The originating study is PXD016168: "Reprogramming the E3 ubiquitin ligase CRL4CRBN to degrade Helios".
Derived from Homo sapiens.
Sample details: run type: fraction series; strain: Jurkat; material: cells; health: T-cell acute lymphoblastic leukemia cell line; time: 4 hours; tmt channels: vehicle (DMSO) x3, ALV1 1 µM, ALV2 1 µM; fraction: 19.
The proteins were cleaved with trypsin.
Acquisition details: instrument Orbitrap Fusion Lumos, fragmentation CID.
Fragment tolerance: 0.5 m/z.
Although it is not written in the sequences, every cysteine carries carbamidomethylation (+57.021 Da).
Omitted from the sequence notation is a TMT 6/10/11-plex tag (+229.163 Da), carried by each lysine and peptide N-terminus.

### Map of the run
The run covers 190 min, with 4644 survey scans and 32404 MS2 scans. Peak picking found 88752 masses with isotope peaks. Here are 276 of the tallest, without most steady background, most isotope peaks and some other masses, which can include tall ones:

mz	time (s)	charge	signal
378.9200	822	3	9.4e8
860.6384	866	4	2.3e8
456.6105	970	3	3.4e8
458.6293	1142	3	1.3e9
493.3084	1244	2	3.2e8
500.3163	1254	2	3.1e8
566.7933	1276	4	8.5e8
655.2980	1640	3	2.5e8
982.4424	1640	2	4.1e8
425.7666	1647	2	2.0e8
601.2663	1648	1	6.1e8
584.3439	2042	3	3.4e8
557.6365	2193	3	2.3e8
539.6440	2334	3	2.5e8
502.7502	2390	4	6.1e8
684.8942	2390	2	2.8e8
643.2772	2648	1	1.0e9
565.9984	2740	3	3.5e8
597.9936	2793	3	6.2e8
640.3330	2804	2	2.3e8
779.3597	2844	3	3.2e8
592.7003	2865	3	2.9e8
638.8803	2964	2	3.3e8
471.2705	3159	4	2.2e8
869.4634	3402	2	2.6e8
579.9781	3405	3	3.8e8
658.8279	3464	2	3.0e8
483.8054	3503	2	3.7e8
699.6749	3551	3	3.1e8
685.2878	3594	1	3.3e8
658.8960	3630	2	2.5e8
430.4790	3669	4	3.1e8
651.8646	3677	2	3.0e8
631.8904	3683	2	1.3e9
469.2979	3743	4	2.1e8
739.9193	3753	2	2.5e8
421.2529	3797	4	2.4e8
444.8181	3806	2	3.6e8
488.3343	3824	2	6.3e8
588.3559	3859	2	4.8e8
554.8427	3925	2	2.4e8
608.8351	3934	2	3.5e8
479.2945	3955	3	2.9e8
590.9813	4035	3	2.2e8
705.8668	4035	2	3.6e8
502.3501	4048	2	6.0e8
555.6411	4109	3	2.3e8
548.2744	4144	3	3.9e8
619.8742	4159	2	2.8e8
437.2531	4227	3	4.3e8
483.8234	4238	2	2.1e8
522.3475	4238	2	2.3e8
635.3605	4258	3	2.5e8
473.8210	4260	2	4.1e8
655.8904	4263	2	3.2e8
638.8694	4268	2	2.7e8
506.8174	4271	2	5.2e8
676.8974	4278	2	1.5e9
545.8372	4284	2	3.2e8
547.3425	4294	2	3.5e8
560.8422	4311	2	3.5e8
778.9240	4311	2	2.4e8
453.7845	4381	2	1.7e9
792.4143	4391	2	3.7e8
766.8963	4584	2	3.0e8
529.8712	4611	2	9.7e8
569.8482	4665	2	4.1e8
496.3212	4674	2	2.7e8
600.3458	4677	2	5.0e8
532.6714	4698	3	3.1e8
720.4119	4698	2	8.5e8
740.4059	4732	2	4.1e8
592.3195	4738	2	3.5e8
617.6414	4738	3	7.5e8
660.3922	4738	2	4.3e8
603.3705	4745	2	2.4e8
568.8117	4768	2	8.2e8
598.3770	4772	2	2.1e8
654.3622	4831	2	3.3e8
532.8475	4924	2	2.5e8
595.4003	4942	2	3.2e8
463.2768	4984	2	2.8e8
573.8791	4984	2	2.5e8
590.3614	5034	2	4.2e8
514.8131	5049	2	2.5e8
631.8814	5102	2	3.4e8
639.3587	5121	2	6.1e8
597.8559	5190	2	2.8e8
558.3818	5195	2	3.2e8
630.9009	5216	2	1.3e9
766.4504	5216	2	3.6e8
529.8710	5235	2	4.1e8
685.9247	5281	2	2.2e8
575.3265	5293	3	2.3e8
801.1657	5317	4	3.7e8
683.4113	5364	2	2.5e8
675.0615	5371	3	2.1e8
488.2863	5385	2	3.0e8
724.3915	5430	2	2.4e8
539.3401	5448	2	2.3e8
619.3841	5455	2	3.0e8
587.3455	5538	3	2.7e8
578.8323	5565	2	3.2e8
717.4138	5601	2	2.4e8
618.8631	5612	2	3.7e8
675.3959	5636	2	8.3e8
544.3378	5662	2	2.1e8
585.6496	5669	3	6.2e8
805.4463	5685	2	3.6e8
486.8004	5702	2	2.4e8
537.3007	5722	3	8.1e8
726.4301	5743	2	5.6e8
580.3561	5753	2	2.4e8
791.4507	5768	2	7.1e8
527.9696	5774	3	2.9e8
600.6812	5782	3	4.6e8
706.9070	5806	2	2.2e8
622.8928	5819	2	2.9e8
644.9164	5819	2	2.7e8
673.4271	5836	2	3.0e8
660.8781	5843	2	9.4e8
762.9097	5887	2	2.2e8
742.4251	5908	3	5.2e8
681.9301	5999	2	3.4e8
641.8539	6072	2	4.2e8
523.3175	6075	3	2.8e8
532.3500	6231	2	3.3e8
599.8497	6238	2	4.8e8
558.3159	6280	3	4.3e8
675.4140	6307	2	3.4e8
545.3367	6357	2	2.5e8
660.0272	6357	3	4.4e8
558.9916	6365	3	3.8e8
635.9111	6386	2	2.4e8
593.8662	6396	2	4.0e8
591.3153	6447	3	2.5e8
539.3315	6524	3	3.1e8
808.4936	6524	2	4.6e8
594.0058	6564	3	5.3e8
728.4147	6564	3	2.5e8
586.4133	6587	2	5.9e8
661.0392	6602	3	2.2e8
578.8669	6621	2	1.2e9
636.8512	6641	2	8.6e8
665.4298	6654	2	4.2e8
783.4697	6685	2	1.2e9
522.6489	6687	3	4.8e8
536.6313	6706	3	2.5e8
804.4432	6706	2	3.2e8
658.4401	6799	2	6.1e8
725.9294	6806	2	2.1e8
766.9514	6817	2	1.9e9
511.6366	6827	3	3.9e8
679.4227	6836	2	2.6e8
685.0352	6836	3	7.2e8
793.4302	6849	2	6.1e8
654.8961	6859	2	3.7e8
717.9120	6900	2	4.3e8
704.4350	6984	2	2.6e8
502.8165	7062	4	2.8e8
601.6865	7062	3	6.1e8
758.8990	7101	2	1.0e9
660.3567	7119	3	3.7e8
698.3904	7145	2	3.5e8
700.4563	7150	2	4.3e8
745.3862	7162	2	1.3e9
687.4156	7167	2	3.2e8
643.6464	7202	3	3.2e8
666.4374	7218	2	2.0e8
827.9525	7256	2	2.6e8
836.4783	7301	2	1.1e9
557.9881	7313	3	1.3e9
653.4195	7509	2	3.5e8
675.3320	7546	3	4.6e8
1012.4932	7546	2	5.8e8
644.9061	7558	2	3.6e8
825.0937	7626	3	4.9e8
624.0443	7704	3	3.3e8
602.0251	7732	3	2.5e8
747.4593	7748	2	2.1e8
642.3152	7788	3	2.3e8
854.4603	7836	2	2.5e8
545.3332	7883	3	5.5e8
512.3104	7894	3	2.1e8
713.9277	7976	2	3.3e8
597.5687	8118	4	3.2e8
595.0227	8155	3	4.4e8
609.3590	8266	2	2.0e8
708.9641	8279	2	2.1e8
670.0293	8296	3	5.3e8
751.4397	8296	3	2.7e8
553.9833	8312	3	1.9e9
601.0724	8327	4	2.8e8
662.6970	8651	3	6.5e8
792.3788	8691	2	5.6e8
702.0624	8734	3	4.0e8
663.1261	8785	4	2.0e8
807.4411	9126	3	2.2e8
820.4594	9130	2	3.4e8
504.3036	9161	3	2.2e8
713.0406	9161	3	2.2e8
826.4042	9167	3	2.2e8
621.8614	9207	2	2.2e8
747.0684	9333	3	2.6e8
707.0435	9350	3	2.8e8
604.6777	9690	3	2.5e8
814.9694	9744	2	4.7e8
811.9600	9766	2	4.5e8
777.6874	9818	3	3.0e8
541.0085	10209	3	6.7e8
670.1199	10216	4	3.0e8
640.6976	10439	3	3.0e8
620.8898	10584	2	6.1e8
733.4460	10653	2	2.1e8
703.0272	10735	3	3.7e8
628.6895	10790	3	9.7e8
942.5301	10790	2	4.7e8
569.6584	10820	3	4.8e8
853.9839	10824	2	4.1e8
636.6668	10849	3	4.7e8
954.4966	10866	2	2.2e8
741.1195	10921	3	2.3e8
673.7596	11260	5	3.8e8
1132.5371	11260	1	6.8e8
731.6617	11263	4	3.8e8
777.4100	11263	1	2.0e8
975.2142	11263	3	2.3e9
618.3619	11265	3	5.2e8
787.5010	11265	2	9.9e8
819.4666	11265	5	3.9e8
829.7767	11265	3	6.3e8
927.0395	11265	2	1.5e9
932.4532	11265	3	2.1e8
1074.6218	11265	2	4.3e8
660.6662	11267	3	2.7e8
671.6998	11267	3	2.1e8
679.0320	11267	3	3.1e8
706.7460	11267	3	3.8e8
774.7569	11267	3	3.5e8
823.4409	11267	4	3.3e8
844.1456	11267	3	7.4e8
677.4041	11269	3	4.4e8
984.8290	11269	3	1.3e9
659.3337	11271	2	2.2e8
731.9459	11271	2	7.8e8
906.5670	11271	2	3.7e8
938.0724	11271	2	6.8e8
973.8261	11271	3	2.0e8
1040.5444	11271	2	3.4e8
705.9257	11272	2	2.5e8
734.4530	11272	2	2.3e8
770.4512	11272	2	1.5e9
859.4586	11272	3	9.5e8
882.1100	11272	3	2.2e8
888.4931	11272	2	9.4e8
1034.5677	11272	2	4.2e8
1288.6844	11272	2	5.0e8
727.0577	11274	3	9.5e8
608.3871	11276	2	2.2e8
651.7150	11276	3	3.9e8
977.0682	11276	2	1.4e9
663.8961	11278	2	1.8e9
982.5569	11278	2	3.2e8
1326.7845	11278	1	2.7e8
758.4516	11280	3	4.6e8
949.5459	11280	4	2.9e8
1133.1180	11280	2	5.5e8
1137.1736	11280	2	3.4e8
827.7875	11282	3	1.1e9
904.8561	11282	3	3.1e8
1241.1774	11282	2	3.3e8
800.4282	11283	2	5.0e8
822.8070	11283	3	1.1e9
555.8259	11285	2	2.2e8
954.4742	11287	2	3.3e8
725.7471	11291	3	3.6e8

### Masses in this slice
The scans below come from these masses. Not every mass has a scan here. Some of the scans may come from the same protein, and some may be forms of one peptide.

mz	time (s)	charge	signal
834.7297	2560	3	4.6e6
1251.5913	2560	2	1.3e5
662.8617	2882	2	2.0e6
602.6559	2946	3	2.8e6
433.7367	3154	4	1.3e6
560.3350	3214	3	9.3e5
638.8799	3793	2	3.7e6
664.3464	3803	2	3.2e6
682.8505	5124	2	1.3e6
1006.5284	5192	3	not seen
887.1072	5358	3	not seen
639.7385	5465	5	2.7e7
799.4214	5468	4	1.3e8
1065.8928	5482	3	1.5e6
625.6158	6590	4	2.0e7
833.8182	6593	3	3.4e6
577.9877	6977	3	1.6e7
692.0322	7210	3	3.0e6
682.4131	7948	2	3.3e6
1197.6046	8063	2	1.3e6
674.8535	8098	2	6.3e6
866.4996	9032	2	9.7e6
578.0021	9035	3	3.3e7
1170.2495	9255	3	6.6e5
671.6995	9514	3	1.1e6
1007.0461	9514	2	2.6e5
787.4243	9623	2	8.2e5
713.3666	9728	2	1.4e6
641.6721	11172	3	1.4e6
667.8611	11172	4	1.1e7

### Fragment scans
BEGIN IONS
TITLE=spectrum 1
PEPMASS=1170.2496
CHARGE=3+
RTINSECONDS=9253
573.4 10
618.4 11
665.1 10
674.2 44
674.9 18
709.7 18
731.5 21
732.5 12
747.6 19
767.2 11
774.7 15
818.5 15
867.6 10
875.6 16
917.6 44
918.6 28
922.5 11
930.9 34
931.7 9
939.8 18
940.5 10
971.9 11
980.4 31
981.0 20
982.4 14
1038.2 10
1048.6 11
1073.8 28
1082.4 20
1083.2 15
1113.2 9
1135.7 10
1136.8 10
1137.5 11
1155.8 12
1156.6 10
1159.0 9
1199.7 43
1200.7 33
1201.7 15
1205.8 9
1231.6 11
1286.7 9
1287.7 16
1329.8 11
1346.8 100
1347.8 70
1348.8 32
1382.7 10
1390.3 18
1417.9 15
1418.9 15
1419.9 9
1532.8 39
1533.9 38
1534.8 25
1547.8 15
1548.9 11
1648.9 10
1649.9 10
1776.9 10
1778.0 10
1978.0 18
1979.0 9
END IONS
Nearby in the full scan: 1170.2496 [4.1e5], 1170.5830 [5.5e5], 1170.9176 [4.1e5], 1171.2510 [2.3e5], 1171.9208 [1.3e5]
Sequence: DLDSASGPQVSNFTQTVDAPNSMGLEQNK
Assignment confidence: 0.99
Annotated peaks:
573.4: b3
618.4: y3
674.2: y10++
709.7: y11++
731.5: b5
732.5: b5 isotope
747.6: y4
767.2: y12++
774.7: b13++
818.5: b6
875.6: b7
917.6: y6
918.6: y6 isotope
930.9: y15++ or b16-H2O++
939.8: b16++
980.4: b17-H2O++
1048.6: y7
1082.4: b19++
1135.7: y8
1155.8: y19++
1199.7: b10
1200.7: b10 isotope
1286.7: b11
1287.7: b23-H2O++
1329.8: y10-NH3
1346.8: y10
1347.8: y10 isotope
1417.9: y11
1418.9: y11 isotope
1532.8: y12
1533.9: y12 isotope
1547.8: b13
1548.9: b13 isotope
1648.9: b14
1649.9: b14 isotope
1776.9: b15
1778.0: b15 isotope

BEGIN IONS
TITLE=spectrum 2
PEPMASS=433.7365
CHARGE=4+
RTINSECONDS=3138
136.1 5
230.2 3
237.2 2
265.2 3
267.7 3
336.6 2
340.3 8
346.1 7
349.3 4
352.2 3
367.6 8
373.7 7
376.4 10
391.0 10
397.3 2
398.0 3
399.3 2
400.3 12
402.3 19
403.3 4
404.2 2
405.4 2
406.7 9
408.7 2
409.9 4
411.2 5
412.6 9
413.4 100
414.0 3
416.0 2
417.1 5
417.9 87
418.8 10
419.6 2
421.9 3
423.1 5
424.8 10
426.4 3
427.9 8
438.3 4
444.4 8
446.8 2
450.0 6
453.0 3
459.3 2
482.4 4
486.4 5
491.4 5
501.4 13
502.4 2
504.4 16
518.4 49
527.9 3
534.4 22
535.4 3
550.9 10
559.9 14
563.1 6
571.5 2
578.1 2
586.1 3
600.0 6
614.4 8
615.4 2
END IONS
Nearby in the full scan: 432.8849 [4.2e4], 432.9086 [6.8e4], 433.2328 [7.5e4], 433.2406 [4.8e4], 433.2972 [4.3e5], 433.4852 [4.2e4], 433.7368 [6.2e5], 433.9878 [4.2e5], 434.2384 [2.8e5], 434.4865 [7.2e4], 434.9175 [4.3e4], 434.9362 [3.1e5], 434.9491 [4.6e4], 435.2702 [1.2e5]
Sequence: GDVLHM[+15.9949]HYTGK
Assignment confidence: 0.99
Annotated peaks:
136.1: Imm-Y
376.4: y1
400.3: b8+++
402.3: b2
403.3: b2 isotope
417.9: y5++
501.4: b3
502.4: b3 isotope
518.4: b7++
534.4: y3
535.4: y3 isotope
550.9: y7-H2O++
559.9: y7++
614.4: b4
615.4: b4 isotope

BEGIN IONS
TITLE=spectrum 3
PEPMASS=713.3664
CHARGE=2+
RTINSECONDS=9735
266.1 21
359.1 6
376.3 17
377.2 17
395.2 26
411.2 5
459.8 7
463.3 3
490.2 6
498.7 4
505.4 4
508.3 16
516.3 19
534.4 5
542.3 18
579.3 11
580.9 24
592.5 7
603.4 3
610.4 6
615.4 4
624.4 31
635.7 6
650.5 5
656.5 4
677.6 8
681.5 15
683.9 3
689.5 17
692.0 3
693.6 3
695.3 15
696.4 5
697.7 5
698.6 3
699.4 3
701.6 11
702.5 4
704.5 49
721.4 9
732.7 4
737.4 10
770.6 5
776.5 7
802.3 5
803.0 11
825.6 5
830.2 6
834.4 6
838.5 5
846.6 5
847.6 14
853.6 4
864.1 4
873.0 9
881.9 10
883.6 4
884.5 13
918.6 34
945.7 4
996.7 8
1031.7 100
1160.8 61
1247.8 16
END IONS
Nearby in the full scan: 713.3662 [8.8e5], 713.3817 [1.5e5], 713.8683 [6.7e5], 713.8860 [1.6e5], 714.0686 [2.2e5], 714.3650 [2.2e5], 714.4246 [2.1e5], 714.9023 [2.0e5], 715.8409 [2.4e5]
Sequence: LQAFSAAIESC
Assignment confidence: 0.99
Annotated peaks:
266.1: y2
377.2: y3-H2O
395.2: y3
490.2: y4-H2O
508.3: y4
542.3: b3
579.3: y5
689.5: b4
704.5: prec-H2O++
737.4: y7
776.5: b5
847.6: b6
884.5: y8
918.6: b7
1031.7: b8
1160.8: b9
1247.8: b10

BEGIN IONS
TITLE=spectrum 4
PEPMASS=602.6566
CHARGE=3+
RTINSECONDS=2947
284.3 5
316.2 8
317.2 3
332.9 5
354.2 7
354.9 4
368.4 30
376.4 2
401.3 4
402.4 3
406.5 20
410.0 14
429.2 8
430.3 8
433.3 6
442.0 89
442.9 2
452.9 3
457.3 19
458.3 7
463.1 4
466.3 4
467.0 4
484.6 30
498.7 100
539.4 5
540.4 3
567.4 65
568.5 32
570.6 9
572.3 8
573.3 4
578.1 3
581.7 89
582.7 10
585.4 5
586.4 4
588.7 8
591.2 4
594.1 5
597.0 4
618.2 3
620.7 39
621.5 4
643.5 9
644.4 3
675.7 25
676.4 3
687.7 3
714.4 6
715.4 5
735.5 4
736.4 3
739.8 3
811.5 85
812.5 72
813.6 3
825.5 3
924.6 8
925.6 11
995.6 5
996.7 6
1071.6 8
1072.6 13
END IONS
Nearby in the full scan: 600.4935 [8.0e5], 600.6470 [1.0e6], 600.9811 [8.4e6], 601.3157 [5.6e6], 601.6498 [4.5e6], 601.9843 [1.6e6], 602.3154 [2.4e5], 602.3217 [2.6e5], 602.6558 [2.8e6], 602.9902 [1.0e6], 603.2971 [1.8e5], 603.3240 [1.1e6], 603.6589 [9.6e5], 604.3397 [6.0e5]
Sequence: SLHPAM[+15.9949]LPAADGAGPR
Assignment confidence: 0.99
Annotated peaks:
368.4: b5++
406.5: y9++
442.0: b6++
457.3: y5
458.3: y5 isotope
498.7: b7++
539.4: a3
567.4: b3
568.5: b3 isotope
572.3: y6
573.3: y6 isotope
620.7: y13++
643.5: y7
644.4: y7 isotope
675.7: b11++
714.4: y8
735.5: b5
811.5: y9
924.6: y10
995.6: b7
1071.6: y11

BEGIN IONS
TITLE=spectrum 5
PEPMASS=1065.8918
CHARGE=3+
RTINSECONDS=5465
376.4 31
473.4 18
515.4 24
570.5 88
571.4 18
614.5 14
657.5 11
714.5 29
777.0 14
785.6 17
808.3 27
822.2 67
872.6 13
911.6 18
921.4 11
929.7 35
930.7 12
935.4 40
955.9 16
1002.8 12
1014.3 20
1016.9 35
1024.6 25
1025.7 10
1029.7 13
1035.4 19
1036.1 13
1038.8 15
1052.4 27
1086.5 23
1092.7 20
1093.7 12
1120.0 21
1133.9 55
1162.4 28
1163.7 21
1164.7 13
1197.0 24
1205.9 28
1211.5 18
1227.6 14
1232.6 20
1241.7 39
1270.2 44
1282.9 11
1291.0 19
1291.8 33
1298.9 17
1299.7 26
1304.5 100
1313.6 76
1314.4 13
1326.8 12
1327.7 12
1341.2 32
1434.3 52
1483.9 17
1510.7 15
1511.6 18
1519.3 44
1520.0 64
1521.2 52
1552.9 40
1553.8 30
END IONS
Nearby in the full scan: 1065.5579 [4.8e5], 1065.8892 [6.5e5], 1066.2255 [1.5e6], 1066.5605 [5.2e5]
Sequence: VGEVCHITCKPEYAYGSAGSPPK with an M+1 precursor
Assignment confidence: 0.99
Annotated peaks:
376.4: y1
473.4: y2
515.4: b3
570.5: y3
571.4: y3 isotope
614.5: b4
657.5: y4
714.5: y5
777.0: y13++
785.6: y6
822.2: b10++
872.6: y7
911.6: b6
929.7: y8
930.7: y8 isotope
935.4: b12++
955.9: y14++
1016.9: b13++
1024.6: b7
1025.7: b7 isotope
1052.4: b14++
1086.5: y16++
1092.7: y9
1093.7: y9 isotope
1133.9: b15++
1162.4: b16++
1163.7: y10
1164.7: y10 isotope
1205.9: b17++
1211.5: y18++
1313.6: b20++
1326.8: y11
1552.9: y13
1553.8: y13 isotope

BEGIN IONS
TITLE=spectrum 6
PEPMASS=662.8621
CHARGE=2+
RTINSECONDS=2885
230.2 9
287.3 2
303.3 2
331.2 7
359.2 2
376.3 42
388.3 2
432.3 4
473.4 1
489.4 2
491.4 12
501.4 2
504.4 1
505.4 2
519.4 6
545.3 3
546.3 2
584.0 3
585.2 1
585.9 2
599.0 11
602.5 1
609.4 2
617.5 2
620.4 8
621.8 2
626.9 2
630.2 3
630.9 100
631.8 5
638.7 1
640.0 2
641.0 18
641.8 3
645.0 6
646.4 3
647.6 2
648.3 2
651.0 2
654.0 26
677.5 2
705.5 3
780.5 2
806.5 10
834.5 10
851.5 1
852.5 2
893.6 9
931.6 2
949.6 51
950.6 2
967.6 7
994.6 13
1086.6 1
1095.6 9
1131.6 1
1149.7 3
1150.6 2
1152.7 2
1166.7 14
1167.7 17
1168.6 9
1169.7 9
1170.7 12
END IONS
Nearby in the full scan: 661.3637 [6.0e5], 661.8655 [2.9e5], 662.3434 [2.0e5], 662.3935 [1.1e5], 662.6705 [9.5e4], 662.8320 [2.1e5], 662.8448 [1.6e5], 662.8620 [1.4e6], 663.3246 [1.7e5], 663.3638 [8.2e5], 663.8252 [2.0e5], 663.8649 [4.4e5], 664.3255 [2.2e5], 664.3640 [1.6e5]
Sequence: TTSWEDK
Assignment confidence: 0.99
Annotated peaks:
331.2: b1
376.3: y1
432.3: b2
491.4: y2 or a3
519.4: b3
620.4: y3
654.0: prec-H2O++
677.5: a4
705.5: b4
806.5: y4
834.5: b5
893.6: y5
931.6: b6-H2O
949.6: b6
950.6: b6 isotope
994.6: y6

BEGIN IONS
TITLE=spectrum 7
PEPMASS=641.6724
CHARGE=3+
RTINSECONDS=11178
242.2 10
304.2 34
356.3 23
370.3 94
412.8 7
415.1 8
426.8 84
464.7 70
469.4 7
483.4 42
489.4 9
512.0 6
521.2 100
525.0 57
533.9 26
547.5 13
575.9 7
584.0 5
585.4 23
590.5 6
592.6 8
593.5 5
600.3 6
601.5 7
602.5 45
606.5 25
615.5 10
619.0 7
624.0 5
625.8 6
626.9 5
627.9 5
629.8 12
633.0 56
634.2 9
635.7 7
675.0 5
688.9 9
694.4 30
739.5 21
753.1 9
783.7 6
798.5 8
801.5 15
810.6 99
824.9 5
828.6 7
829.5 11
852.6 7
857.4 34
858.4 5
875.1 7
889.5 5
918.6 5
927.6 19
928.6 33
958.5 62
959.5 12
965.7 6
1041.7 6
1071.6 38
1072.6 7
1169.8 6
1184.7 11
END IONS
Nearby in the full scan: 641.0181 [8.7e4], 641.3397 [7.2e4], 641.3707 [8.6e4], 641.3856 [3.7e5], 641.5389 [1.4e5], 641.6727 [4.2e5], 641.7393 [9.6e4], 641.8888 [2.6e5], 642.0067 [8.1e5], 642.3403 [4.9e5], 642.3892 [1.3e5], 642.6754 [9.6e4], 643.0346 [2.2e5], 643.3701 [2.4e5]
Sequence: CVLHLLTYFQDER
Assignment confidence: 0.99
Annotated peaks:
304.2: y2
370.3: b4++
426.8: b5++
483.4: b6++
489.4: b2
525.0: b7-H2O++
533.9: b7++
547.5: y4
584.0: y9-H2O++
585.4: b3-NH3
602.5: b3
606.5: b8-H2O++
615.5: b8++
688.9: b9++
694.4: y5
739.5: b4
753.1: b10++
801.5: b11-H2O++
810.6: b11++
852.6: b5
857.4: y6
858.4: y6 isotope
875.1: b12++
958.5: y7
959.5: y7 isotope
965.7: b6
1071.6: y8
1072.6: y8 isotope
1184.7: y9

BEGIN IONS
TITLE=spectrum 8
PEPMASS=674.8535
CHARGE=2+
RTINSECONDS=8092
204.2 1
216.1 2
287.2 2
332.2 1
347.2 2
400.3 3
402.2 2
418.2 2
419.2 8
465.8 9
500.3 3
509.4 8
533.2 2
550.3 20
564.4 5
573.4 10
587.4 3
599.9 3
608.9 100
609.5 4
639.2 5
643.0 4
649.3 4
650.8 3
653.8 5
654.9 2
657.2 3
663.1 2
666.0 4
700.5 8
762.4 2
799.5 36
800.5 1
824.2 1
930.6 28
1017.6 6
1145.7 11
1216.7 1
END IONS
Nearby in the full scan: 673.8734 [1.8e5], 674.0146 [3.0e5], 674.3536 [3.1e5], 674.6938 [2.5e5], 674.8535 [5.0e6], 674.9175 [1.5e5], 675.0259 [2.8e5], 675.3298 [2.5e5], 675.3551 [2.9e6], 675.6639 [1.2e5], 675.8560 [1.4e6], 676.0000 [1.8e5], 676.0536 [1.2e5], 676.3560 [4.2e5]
Sequence: DIELVMSQAN
Assignment confidence: 0.99
Annotated peaks:
204.2: y2
332.2: y3
419.2: y4
533.2: y5-NH3
550.3: y5
587.4: b3
649.3: y6
666.0: prec-H2O++
700.5: b4
762.4: y7
799.5: b5
800.5: b5 isotope
930.6: b6
1017.6: b7
1145.7: b8
1216.7: b9

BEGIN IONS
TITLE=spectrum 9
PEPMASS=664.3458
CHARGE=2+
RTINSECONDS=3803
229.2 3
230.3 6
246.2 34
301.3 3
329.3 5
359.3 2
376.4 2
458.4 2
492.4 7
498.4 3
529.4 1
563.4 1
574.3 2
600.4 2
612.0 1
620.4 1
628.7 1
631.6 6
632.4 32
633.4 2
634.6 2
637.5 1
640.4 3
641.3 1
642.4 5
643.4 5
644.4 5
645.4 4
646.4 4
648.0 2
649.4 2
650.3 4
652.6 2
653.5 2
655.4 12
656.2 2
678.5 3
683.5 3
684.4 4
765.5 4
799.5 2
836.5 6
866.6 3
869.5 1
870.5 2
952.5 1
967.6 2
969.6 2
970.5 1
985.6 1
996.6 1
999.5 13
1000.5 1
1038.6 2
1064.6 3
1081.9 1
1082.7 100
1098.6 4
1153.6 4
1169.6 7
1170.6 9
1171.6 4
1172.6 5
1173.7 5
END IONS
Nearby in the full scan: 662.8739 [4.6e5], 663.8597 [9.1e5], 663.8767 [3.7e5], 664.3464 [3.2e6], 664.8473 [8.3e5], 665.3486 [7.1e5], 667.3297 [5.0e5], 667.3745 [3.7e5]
Sequence: VYWSTTDAR
Assignment confidence: 0.99
Annotated peaks:
229.2: y2-NH3
246.2: y2
301.3: a1
329.3: b1
492.4: b2
650.3: y6
655.4: prec-H2O++
678.5: b3
765.5: b4
836.5: y7
866.6: b5
967.6: b6
999.5: y8
1000.5: y8 isotope
1064.6: b7-H2O
1082.7: b7
1153.6: b8

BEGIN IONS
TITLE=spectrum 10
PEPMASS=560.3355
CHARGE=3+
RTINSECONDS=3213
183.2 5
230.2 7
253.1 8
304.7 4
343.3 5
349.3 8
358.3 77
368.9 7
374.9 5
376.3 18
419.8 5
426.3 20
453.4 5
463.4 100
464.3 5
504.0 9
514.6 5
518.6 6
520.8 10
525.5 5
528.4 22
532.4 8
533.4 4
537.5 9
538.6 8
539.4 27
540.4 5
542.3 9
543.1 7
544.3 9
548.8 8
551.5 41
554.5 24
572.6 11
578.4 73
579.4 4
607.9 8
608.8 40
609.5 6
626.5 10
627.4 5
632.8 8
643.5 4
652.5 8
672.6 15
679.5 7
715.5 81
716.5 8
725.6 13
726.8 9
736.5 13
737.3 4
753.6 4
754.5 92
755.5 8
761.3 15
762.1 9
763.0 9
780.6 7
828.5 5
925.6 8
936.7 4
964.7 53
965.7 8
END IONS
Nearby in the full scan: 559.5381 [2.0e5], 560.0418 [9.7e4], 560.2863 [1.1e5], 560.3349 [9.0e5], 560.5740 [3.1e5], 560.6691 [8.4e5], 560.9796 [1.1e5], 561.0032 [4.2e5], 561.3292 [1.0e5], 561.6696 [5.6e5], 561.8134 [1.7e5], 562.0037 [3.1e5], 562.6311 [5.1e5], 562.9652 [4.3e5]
Sequence: PVISQPIHDSK
Assignment confidence: 0.99
Annotated peaks:
358.3: y1-H2O or y4++
376.3: y1
426.3: b2 or b6++
463.4: y2
464.3: y2 isotope
539.4: b3
540.4: b3 isotope
542.3: b8-H2O++
551.5: b8++
554.5: prec-H2O+++
578.4: y3
579.4: y3 isotope
608.8: b9++
626.5: b4
652.5: b10++
715.5: y4
716.5: y4 isotope
736.5: b5-H2O
737.3: b5-H2O isotope
754.5: b5
755.5: b5 isotope
828.5: y5
925.6: y6
964.7: b7
965.7: b7 isotope

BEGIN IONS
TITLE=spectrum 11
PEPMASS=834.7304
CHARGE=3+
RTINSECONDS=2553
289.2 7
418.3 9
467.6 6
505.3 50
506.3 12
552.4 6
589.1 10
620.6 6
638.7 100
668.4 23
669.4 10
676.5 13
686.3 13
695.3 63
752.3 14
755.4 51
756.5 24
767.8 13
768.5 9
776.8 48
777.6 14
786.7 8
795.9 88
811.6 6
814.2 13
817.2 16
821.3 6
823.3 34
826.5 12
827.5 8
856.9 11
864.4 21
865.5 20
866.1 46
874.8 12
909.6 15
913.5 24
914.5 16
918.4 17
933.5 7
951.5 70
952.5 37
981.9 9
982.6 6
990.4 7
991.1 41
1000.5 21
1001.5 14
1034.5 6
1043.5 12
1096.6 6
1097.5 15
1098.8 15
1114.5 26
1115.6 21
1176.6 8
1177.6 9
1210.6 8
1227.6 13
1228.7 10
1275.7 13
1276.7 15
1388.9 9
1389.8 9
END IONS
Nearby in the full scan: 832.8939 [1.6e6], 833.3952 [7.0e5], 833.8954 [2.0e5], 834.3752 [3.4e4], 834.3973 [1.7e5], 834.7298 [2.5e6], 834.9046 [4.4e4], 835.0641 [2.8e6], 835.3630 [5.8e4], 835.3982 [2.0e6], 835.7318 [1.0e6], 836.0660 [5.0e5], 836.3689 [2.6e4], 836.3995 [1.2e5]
Sequence: CGTQTSSPQVLNSSASYSENR
Assignment confidence: 0.99
Annotated peaks:
289.2: y2
418.3: y3
505.3: y4
506.3: y4 isotope
638.7: b10++
668.4: y5
669.4: y5 isotope
676.5: b4
695.3: b11++
752.3: b12++
755.4: y6
756.5: y6 isotope
776.8: y14++
786.7: b13-H2O++
795.9: b13++
826.5: y7
827.5: y7 isotope
864.4: b6
874.8: b15++
913.5: y8
914.5: y8 isotope
918.4: b16++
933.5: b7-H2O
951.5: b7
952.5: b7 isotope
982.6: y9-H2O
990.4: b17-H2O++
1000.5: y9
1001.5: y9 isotope
1096.6: y10-H2O
1097.5: y10-NH3
1114.5: y10
1115.6: y10 isotope
1176.6: b9
1210.6: y11-NH3
1227.6: y11
1228.7: y11 isotope
1275.7: b10
1388.9: b11
1389.8: b11 isotope

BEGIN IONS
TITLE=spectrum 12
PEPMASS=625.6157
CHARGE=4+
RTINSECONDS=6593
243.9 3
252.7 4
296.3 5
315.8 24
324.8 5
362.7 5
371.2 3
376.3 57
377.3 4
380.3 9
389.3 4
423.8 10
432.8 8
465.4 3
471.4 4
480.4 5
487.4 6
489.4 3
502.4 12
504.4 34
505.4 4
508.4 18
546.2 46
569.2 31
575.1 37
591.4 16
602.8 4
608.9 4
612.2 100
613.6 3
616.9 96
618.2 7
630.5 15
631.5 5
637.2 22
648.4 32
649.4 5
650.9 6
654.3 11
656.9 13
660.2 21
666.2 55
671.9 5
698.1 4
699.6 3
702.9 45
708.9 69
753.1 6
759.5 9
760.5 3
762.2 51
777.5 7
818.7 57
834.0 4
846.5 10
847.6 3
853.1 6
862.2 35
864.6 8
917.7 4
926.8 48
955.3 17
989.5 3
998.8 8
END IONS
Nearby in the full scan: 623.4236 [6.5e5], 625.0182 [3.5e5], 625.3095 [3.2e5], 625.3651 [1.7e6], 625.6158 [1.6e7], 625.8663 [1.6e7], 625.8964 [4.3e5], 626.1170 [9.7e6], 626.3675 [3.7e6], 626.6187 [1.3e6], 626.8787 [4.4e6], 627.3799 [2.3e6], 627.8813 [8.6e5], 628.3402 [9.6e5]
Sequence: HKLEVLESQLSEGSQK
Assignment confidence: 0.99
Annotated peaks:
376.3: y1
377.3: y1 isotope
487.4: y2-NH3
504.4: y2
505.4: y2 isotope
508.4: b9+++
546.2: b10+++
575.1: b11+++
591.4: y3
630.5: y4-H2O
637.2: b13+++
648.4: y4
649.4: y4 isotope
654.3: b7++
666.2: b14+++
698.1: b8++
708.9: b15+++ or y11-H2O++
759.5: y5-H2O
762.2: b9++
777.5: y5
818.7: b10++
846.5: y6-H2O
847.6: y6-H2O isotope
862.2: b11++
864.6: y6
926.8: b12++
955.3: b13++
998.8: b14++

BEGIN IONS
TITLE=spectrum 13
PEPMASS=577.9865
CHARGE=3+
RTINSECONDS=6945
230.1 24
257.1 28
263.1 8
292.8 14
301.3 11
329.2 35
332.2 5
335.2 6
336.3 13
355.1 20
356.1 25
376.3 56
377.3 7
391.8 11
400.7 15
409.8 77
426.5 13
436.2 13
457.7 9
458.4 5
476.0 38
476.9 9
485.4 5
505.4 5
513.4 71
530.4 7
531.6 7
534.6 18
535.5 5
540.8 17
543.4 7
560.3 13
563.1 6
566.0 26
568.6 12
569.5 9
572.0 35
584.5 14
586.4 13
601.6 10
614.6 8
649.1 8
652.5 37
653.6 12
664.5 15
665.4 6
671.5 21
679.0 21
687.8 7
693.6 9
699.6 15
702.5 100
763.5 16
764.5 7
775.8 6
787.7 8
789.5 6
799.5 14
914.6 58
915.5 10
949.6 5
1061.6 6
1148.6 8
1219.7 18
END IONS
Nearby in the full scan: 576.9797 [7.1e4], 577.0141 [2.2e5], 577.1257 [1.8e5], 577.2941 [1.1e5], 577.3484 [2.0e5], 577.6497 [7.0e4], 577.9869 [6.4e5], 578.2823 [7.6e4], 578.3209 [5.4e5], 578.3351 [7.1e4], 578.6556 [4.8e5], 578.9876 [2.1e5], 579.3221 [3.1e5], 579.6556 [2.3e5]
Sequence: VPPEFDFSAHK
Assignment confidence: 0.99
Annotated peaks:
257.1: y2++
292.8: y3++
301.3: a1
329.2: b1
336.3: y4++
376.3: y1
377.3: y1 isotope
400.7: b5++ or y5-H2O++
409.8: y5++
426.5: b2
457.7: b6++
505.4: b3-H2O
513.4: y2
540.8: y7++
566.0: b8-H2O++
572.0: prec-H2O+++
584.5: y3
601.6: b9-H2O++
652.5: b4
653.6: b4 isotope
671.5: y4
679.0: b10++
693.6: y10-H2O++
702.5: y10++
799.5: b5
914.6: b6
915.5: b6 isotope
1061.6: b7
1148.6: b8
1219.7: b9

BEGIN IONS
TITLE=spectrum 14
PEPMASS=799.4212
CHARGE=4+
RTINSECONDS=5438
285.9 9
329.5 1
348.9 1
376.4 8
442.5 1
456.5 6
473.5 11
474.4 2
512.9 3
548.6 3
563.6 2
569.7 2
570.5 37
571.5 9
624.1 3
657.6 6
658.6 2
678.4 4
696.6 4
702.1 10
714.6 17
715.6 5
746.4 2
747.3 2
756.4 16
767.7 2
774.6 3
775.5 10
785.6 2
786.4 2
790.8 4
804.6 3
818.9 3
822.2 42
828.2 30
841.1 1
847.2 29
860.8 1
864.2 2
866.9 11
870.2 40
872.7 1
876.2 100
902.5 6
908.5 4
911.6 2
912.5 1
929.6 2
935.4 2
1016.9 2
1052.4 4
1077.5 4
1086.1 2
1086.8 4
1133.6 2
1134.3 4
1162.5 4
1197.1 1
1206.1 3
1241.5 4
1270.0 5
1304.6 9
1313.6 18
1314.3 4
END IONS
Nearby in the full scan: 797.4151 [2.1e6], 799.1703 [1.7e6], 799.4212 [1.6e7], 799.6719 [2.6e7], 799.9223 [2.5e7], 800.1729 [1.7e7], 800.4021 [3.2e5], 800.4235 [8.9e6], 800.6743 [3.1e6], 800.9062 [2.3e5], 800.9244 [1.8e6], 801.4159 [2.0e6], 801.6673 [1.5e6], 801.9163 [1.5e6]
Sequence: VGEVCHITCKPEYAYGSAGSPPK
Assignment confidence: 0.99
Annotated peaks:
285.9: y3++
376.4: y1
473.5: y2
474.4: y2 isotope
512.9: b7++
570.5: y3
571.5: y3 isotope
657.6: y4
658.6: y4 isotope
696.6: y5-H2O
702.1: b14+++
714.6: y5
715.6: y5 isotope
774.6: b5
775.5: b16+++
785.6: y6
822.2: b10++
828.2: b18+++
847.2: b19+++
872.7: y7
876.2: b20+++
929.6: y8
1052.4: b14++
1086.1: y16++
1304.6: b20-H2O++
1313.6: b20++

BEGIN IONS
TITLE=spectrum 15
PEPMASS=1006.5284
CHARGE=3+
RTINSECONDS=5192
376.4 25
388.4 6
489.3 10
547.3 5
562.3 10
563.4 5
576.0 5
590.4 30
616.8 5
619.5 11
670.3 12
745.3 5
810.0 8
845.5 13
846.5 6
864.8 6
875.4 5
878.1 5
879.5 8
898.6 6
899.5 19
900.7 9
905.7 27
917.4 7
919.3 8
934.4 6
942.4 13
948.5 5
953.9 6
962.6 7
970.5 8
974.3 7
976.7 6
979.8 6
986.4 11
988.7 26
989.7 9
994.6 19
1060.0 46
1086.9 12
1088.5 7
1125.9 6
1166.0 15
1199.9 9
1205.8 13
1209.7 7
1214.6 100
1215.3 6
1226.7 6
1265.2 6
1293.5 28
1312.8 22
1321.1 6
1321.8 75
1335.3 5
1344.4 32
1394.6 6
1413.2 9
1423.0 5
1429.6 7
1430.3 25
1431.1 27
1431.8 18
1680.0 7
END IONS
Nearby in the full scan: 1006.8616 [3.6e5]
Sequence: TTGTPPDSSLVTYELHSRPEQDK with an M+1 precursor
Assignment confidence: 0.80
Other candidates: TTGTPPDSSLVTYELHSRPEQ[+0.9840]DK (0.15)
The extra dalton could be deamidation or an isotope peak.
Annotated peaks (best match):
376.4: y1
489.3: b3
562.3: a4
590.4: b4
619.5: y3
845.5: y5
846.5: y5 isotope
899.5: b7
1060.0: y16++
1086.9: b18++
1088.5: y7
1166.0: y18++
1199.9: b20++
1293.5: y21++

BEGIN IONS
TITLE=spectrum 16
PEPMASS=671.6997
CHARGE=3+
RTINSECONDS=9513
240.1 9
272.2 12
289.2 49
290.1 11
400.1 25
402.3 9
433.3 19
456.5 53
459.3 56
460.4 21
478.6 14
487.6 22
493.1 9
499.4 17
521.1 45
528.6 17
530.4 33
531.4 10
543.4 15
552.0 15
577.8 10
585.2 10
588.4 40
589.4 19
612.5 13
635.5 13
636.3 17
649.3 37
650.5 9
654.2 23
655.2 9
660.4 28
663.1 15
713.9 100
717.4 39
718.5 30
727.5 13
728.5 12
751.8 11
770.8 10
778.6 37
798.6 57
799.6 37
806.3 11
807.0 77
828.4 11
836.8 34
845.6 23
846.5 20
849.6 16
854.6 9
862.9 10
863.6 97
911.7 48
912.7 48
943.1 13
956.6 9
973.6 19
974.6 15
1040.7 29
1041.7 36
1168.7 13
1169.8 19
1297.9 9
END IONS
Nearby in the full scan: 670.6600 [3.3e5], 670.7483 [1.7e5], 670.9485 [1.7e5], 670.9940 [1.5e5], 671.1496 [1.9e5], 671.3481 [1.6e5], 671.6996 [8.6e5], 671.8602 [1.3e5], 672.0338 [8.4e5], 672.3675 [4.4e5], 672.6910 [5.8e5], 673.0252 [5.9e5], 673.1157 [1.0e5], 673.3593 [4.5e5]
Sequence: GIVLDALEQQEEGINR
Assignment confidence: 0.99
Annotated peaks:
272.2: y2-NH3
289.2: y2
402.3: y3
456.5: b7++
459.3: y4
460.4: y4 isotope
487.6: y8++
499.4: b3
521.1: b8++
552.0: y9++
585.2: b9++
588.4: y5
589.4: y5 isotope
612.5: b4
649.3: b10++
713.9: b11++
717.4: y6
727.5: b5
798.6: b6
799.6: b6 isotope
828.4: y7-NH3
845.6: y7
911.7: b7
973.6: y8
1040.7: b8
1168.7: b9

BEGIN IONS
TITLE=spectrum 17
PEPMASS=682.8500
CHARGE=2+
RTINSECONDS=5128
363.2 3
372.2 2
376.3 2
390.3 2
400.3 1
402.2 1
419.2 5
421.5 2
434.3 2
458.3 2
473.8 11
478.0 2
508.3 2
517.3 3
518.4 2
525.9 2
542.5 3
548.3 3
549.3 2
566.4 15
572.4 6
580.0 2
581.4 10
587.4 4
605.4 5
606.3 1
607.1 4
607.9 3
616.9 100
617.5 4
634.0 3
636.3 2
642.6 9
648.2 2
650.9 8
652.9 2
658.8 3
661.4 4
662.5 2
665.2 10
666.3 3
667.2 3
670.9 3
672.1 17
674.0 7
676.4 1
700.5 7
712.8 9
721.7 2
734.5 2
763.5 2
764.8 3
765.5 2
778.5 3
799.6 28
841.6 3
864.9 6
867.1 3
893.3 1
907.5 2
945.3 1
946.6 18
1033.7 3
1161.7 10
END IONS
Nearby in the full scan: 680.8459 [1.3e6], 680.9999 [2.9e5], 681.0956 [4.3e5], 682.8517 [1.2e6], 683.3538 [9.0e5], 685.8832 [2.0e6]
Against scan 8, this peptide measures about 15.99 Da heavier. Recurring here: scan 8's b3, b4, b5 and y4. Shifted by that mass: scan 8's b6 to 946.6, b7 to 1033.7, b8 to 1161.7, y5 to 566.4, y6 to 665.2.
Sequence: DIELVM[+15.9949]SQAN
Assignment confidence: 0.99
Annotated peaks:
419.2: y4
548.3: y5-H2O
566.4: y5
587.4: b3
665.2: y6
666.3: y6 isotope
674.0: prec-H2O++
700.5: b4
778.5: y7
799.6: b5
946.6: b6
1033.7: b7
1161.7: b8

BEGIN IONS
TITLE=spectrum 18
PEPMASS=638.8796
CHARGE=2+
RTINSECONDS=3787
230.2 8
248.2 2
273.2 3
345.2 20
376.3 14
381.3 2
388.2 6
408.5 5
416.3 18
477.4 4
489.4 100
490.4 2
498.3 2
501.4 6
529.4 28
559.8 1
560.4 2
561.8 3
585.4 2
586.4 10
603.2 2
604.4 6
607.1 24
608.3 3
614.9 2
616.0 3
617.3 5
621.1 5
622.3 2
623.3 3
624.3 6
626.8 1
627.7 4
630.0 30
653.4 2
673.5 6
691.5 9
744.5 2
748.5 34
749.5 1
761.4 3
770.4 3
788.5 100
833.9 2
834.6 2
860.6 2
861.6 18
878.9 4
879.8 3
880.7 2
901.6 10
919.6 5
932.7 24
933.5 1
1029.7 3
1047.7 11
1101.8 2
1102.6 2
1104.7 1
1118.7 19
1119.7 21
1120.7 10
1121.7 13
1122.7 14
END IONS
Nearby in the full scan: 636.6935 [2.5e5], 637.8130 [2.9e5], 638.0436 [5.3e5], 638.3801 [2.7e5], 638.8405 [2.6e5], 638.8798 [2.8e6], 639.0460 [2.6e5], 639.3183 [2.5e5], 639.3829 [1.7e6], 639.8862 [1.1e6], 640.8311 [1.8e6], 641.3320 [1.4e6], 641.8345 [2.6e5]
Sequence: DALGSDLK
Assignment confidence: 0.99
Annotated peaks:
345.2: b1
376.3: y1
388.2: a2
416.3: b2
489.4: y2
490.4: y2 isotope
501.4: a3
529.4: b3
586.4: b4
604.4: y3
630.0: prec-H2O++
691.5: y4
748.5: y5
749.5: y5 isotope
770.4: b6-H2O
788.5: b6
861.6: y6
901.6: b7
932.7: y7
933.5: y7 isotope

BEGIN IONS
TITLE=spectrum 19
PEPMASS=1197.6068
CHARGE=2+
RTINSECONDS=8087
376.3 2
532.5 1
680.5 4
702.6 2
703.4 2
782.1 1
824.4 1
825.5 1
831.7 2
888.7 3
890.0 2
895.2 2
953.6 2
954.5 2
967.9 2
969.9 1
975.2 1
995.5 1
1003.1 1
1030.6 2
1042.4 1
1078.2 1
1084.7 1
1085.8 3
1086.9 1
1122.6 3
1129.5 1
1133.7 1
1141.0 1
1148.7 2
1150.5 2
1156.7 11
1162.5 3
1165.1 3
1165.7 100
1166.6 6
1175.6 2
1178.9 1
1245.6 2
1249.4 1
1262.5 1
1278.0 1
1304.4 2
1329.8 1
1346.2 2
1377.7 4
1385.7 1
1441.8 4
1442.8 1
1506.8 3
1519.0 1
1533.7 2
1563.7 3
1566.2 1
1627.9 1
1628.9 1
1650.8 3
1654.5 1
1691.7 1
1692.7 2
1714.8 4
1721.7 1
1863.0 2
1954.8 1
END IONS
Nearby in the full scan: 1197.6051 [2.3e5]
Sequence: TGYESGEYEM[+15.9949]LGEGLGVK with an M+1 precursor
Assignment confidence: 0.90
Annotated peaks:
532.5: y3
680.5: b4
702.6: y5
888.7: y7
953.6: b7
1148.7: y9

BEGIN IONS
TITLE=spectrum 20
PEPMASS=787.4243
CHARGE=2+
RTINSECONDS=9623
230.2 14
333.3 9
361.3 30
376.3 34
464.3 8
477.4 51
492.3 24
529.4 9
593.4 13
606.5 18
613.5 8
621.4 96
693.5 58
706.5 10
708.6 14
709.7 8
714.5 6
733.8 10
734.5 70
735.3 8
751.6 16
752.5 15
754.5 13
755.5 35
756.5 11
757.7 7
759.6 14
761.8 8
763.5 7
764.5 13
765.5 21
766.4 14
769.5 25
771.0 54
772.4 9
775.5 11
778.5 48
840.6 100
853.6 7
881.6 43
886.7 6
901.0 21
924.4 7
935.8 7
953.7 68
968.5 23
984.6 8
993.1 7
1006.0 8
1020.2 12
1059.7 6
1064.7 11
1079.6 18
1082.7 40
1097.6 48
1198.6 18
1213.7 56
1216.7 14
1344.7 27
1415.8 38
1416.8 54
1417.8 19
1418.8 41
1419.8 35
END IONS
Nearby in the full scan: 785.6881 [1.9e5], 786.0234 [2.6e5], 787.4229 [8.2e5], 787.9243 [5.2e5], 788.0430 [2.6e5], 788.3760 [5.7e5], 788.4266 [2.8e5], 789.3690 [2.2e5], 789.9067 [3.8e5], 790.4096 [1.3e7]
Sequence: MMEIFSETK
Assignment confidence: 0.99
Annotated peaks:
333.3: a1
361.3: b1
376.3: y1
464.3: a2
477.4: y2
492.3: b2
593.4: a3
606.5: y3
621.4: b3
693.5: y4
706.5: a4
734.5: b4
735.3: b4 isotope
778.5: prec-H2O++
840.6: y5
853.6: a5
881.6: b5
935.8: y6-H2O
953.7: y6
968.5: b6
1064.7: y7-H2O
1079.6: b7-H2O
1082.7: y7
1097.6: b7
1198.6: b8
1213.7: y8

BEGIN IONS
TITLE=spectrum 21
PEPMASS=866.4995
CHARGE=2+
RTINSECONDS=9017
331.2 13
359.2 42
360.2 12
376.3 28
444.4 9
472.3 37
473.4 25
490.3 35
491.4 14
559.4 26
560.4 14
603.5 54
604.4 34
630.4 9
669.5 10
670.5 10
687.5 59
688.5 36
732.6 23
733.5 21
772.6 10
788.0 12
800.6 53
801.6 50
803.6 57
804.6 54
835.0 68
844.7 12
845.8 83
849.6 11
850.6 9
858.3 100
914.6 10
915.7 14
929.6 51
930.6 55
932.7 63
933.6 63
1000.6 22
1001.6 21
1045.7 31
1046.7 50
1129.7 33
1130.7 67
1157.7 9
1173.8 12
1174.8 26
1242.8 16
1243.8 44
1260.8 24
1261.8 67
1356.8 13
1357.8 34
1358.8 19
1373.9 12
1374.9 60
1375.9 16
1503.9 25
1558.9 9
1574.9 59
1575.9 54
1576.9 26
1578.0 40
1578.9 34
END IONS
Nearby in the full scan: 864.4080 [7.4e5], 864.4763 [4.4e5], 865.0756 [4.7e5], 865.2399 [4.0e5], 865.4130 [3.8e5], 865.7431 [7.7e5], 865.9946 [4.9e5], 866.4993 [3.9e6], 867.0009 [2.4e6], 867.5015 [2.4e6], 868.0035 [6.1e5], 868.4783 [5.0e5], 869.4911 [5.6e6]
Sequence: ELSQIEAELNK
Assignment confidence: 0.99
Annotated peaks:
331.2: a1
359.2: b1
360.2: b1 isotope
376.3: y1
444.4: a2
472.3: b2
490.3: y2
491.4: y2 isotope
559.4: b3
603.5: y3
669.5: b4-H2O
670.5: b4-NH3
687.5: b4
732.6: y4
772.6: a5
800.6: b5
803.6: y5
914.6: y6-H2O
915.7: y6-NH3
929.6: b6
932.7: y6
1000.6: b7
1045.7: y7
1129.7: b8
1173.8: y8
1242.8: b9
1260.8: y9
1356.8: b10
1373.9: y10

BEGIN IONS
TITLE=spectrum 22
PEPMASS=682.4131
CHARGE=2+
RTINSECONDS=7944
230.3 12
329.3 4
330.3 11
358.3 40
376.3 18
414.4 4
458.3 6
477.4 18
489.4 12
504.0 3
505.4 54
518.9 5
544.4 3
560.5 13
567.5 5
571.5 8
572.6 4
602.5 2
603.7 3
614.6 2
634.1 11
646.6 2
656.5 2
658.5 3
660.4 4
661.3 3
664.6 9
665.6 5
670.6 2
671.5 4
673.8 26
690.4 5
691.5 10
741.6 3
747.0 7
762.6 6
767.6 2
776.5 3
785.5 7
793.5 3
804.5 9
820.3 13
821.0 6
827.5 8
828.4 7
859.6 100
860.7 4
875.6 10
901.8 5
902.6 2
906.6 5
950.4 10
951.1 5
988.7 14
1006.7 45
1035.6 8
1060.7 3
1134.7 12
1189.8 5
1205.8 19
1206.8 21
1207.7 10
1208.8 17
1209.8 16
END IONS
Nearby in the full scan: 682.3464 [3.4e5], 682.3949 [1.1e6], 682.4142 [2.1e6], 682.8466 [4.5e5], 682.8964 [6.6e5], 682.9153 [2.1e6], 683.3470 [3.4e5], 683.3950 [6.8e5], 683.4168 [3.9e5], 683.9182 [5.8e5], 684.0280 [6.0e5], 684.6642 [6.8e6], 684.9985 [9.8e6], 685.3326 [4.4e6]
Sequence: QFPAMALK
Assignment confidence: 0.99
Annotated peaks:
330.3: a1
358.3: b1
376.3: y1
477.4: a2
489.4: y2
504.0: y7++
505.4: b2
560.5: y3
602.5: b3
656.5: b4-NH3
673.8: prec-H2O++
691.5: y4
762.6: y5
776.5: a5
804.5: b5
859.6: y6
860.7: y6 isotope
875.6: b6
988.7: b7
1006.7: y7

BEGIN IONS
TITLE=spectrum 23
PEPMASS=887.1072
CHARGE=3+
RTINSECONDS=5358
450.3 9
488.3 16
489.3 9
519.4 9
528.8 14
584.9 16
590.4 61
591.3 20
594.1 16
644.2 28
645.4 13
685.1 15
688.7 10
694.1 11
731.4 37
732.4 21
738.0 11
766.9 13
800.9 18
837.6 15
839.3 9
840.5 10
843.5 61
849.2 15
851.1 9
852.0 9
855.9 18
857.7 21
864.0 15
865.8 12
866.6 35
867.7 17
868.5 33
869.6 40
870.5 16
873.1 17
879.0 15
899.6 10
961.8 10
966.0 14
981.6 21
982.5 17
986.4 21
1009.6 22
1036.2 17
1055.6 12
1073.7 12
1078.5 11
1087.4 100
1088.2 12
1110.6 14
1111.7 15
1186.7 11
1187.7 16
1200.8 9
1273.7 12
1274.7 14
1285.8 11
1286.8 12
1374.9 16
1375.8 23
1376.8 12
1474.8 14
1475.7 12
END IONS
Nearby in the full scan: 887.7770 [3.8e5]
Sequence: TTGTPPDSSLVTYELHSRPEQD
Assignment confidence: 0.99
Annotated peaks:
488.3: y4
590.4: b4
591.3: b4 isotope
694.1: b12++
731.4: y6
732.4: y6 isotope
837.6: y14++
868.5: y7
899.6: b7
981.6: y8
982.5: y8 isotope
986.4: b8
1055.6: b9-H2O
1073.7: b9
1110.6: y9
1186.7: b10
1273.7: y10
1285.8: b11
1286.8: b11 isotope
1374.9: y11

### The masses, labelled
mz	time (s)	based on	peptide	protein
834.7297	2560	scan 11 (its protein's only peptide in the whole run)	CGTQTSSPQVLNSSASYSENR	ZBTB44 (rests on one peptide)
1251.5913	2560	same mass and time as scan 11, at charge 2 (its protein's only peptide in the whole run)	CGTQTSSPQVLNSSASYSENR	ZBTB44 (rests on one peptide)
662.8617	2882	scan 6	TTSWEDK	URB2
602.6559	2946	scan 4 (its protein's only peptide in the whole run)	SLHPAM[+15.9949]LPAADGAGPR	TAL1 (rests on one peptide)
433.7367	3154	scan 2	GDVLHM[+15.9949]HYTGK	FKBP2
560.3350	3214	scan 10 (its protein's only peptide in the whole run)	PVISQPIHDSK	NFKB2 (rests on one peptide)
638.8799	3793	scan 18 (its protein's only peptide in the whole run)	DALGSDLK	DOP1B (rests on one peptide)
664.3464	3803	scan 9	VYWSTTDAR	KMT2A
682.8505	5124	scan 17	DIELVM[+15.9949]SQAN	NACA
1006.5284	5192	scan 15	TTGTPPDSSLVTYELHSRPEQDK with an M+1 precursor (uncertain)	DCTN2
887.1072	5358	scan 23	TTGTPPDSSLVTYELHSRPEQD	DCTN2
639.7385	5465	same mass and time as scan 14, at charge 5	VGEVCHITCKPEYAYGSAGSPPK	FKBP4
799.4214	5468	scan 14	VGEVCHITCKPEYAYGSAGSPPK	FKBP4
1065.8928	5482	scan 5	VGEVCHITCKPEYAYGSAGSPPK with an M+1 precursor	FKBP4
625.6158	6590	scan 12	HKLEVLESQLSEGSQK	MND1
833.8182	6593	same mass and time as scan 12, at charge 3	HKLEVLESQLSEGSQK	MND1
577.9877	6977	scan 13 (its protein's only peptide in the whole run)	VPPEFDFSAHK	NAA35 (rests on one peptide)
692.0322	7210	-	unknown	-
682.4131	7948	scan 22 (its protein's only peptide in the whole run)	QFPAMALK	SGK3 (rests on one peptide)
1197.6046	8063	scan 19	TGYESGEYEM[+15.9949]LGEGLGVK with an M+1 precursor	DCTN2
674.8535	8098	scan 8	DIELVMSQAN	NACA
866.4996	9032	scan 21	ELSQIEAELNK	NUP188
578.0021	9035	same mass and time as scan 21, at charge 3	ELSQIEAELNK	NUP188
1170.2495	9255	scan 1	DLDSASGPQVSNFTQTVDAPNSMGLEQNK	KMT2A
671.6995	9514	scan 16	GIVLDALEQQEEGINR	ARL6IP5
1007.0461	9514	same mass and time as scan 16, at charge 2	GIVLDALEQQEEGINR	ARL6IP5
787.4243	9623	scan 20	MMEIFSETK	MND1
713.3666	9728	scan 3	LQAFSAAIESC	FKBP4
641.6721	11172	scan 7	CVLHLLTYFQDER	NUP188
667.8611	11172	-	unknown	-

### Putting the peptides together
- Scans 1 and 9: 2 peptides of Histone-lysine N-methyltransferase 2A (KMT2A, Q03164). These scans cover residues 2054-2062 and 3471-3499 of its 3969 residues.
- Scans 3, 5 and 14: 2 peptides of Peptidyl-prolyl cis-trans isomerase FKBP4 (FKBP4, Q02790). These scans cover residues 99-121 and 332-342 of its 459 residues.
- Scans 7 and 21: 2 peptides of Nucleoporin NUP188 (NUP188, Q5SRE5). These scans cover residues 28-38 and 139-151 of its 1749 residues.
- Scans 12 and 20: 2 peptides of Meiotic nuclear division protein 1 homolog (MND1, Q9BWT6). These scans cover residues 16-24 and 84-99 of its 205 residues.
- Scans 15, 19 and 23: 3 peptides of Dynactin subunit 2 (DCTN2, Q13561). These scans cover residues 79-96 and 195-217 of its 401 residues.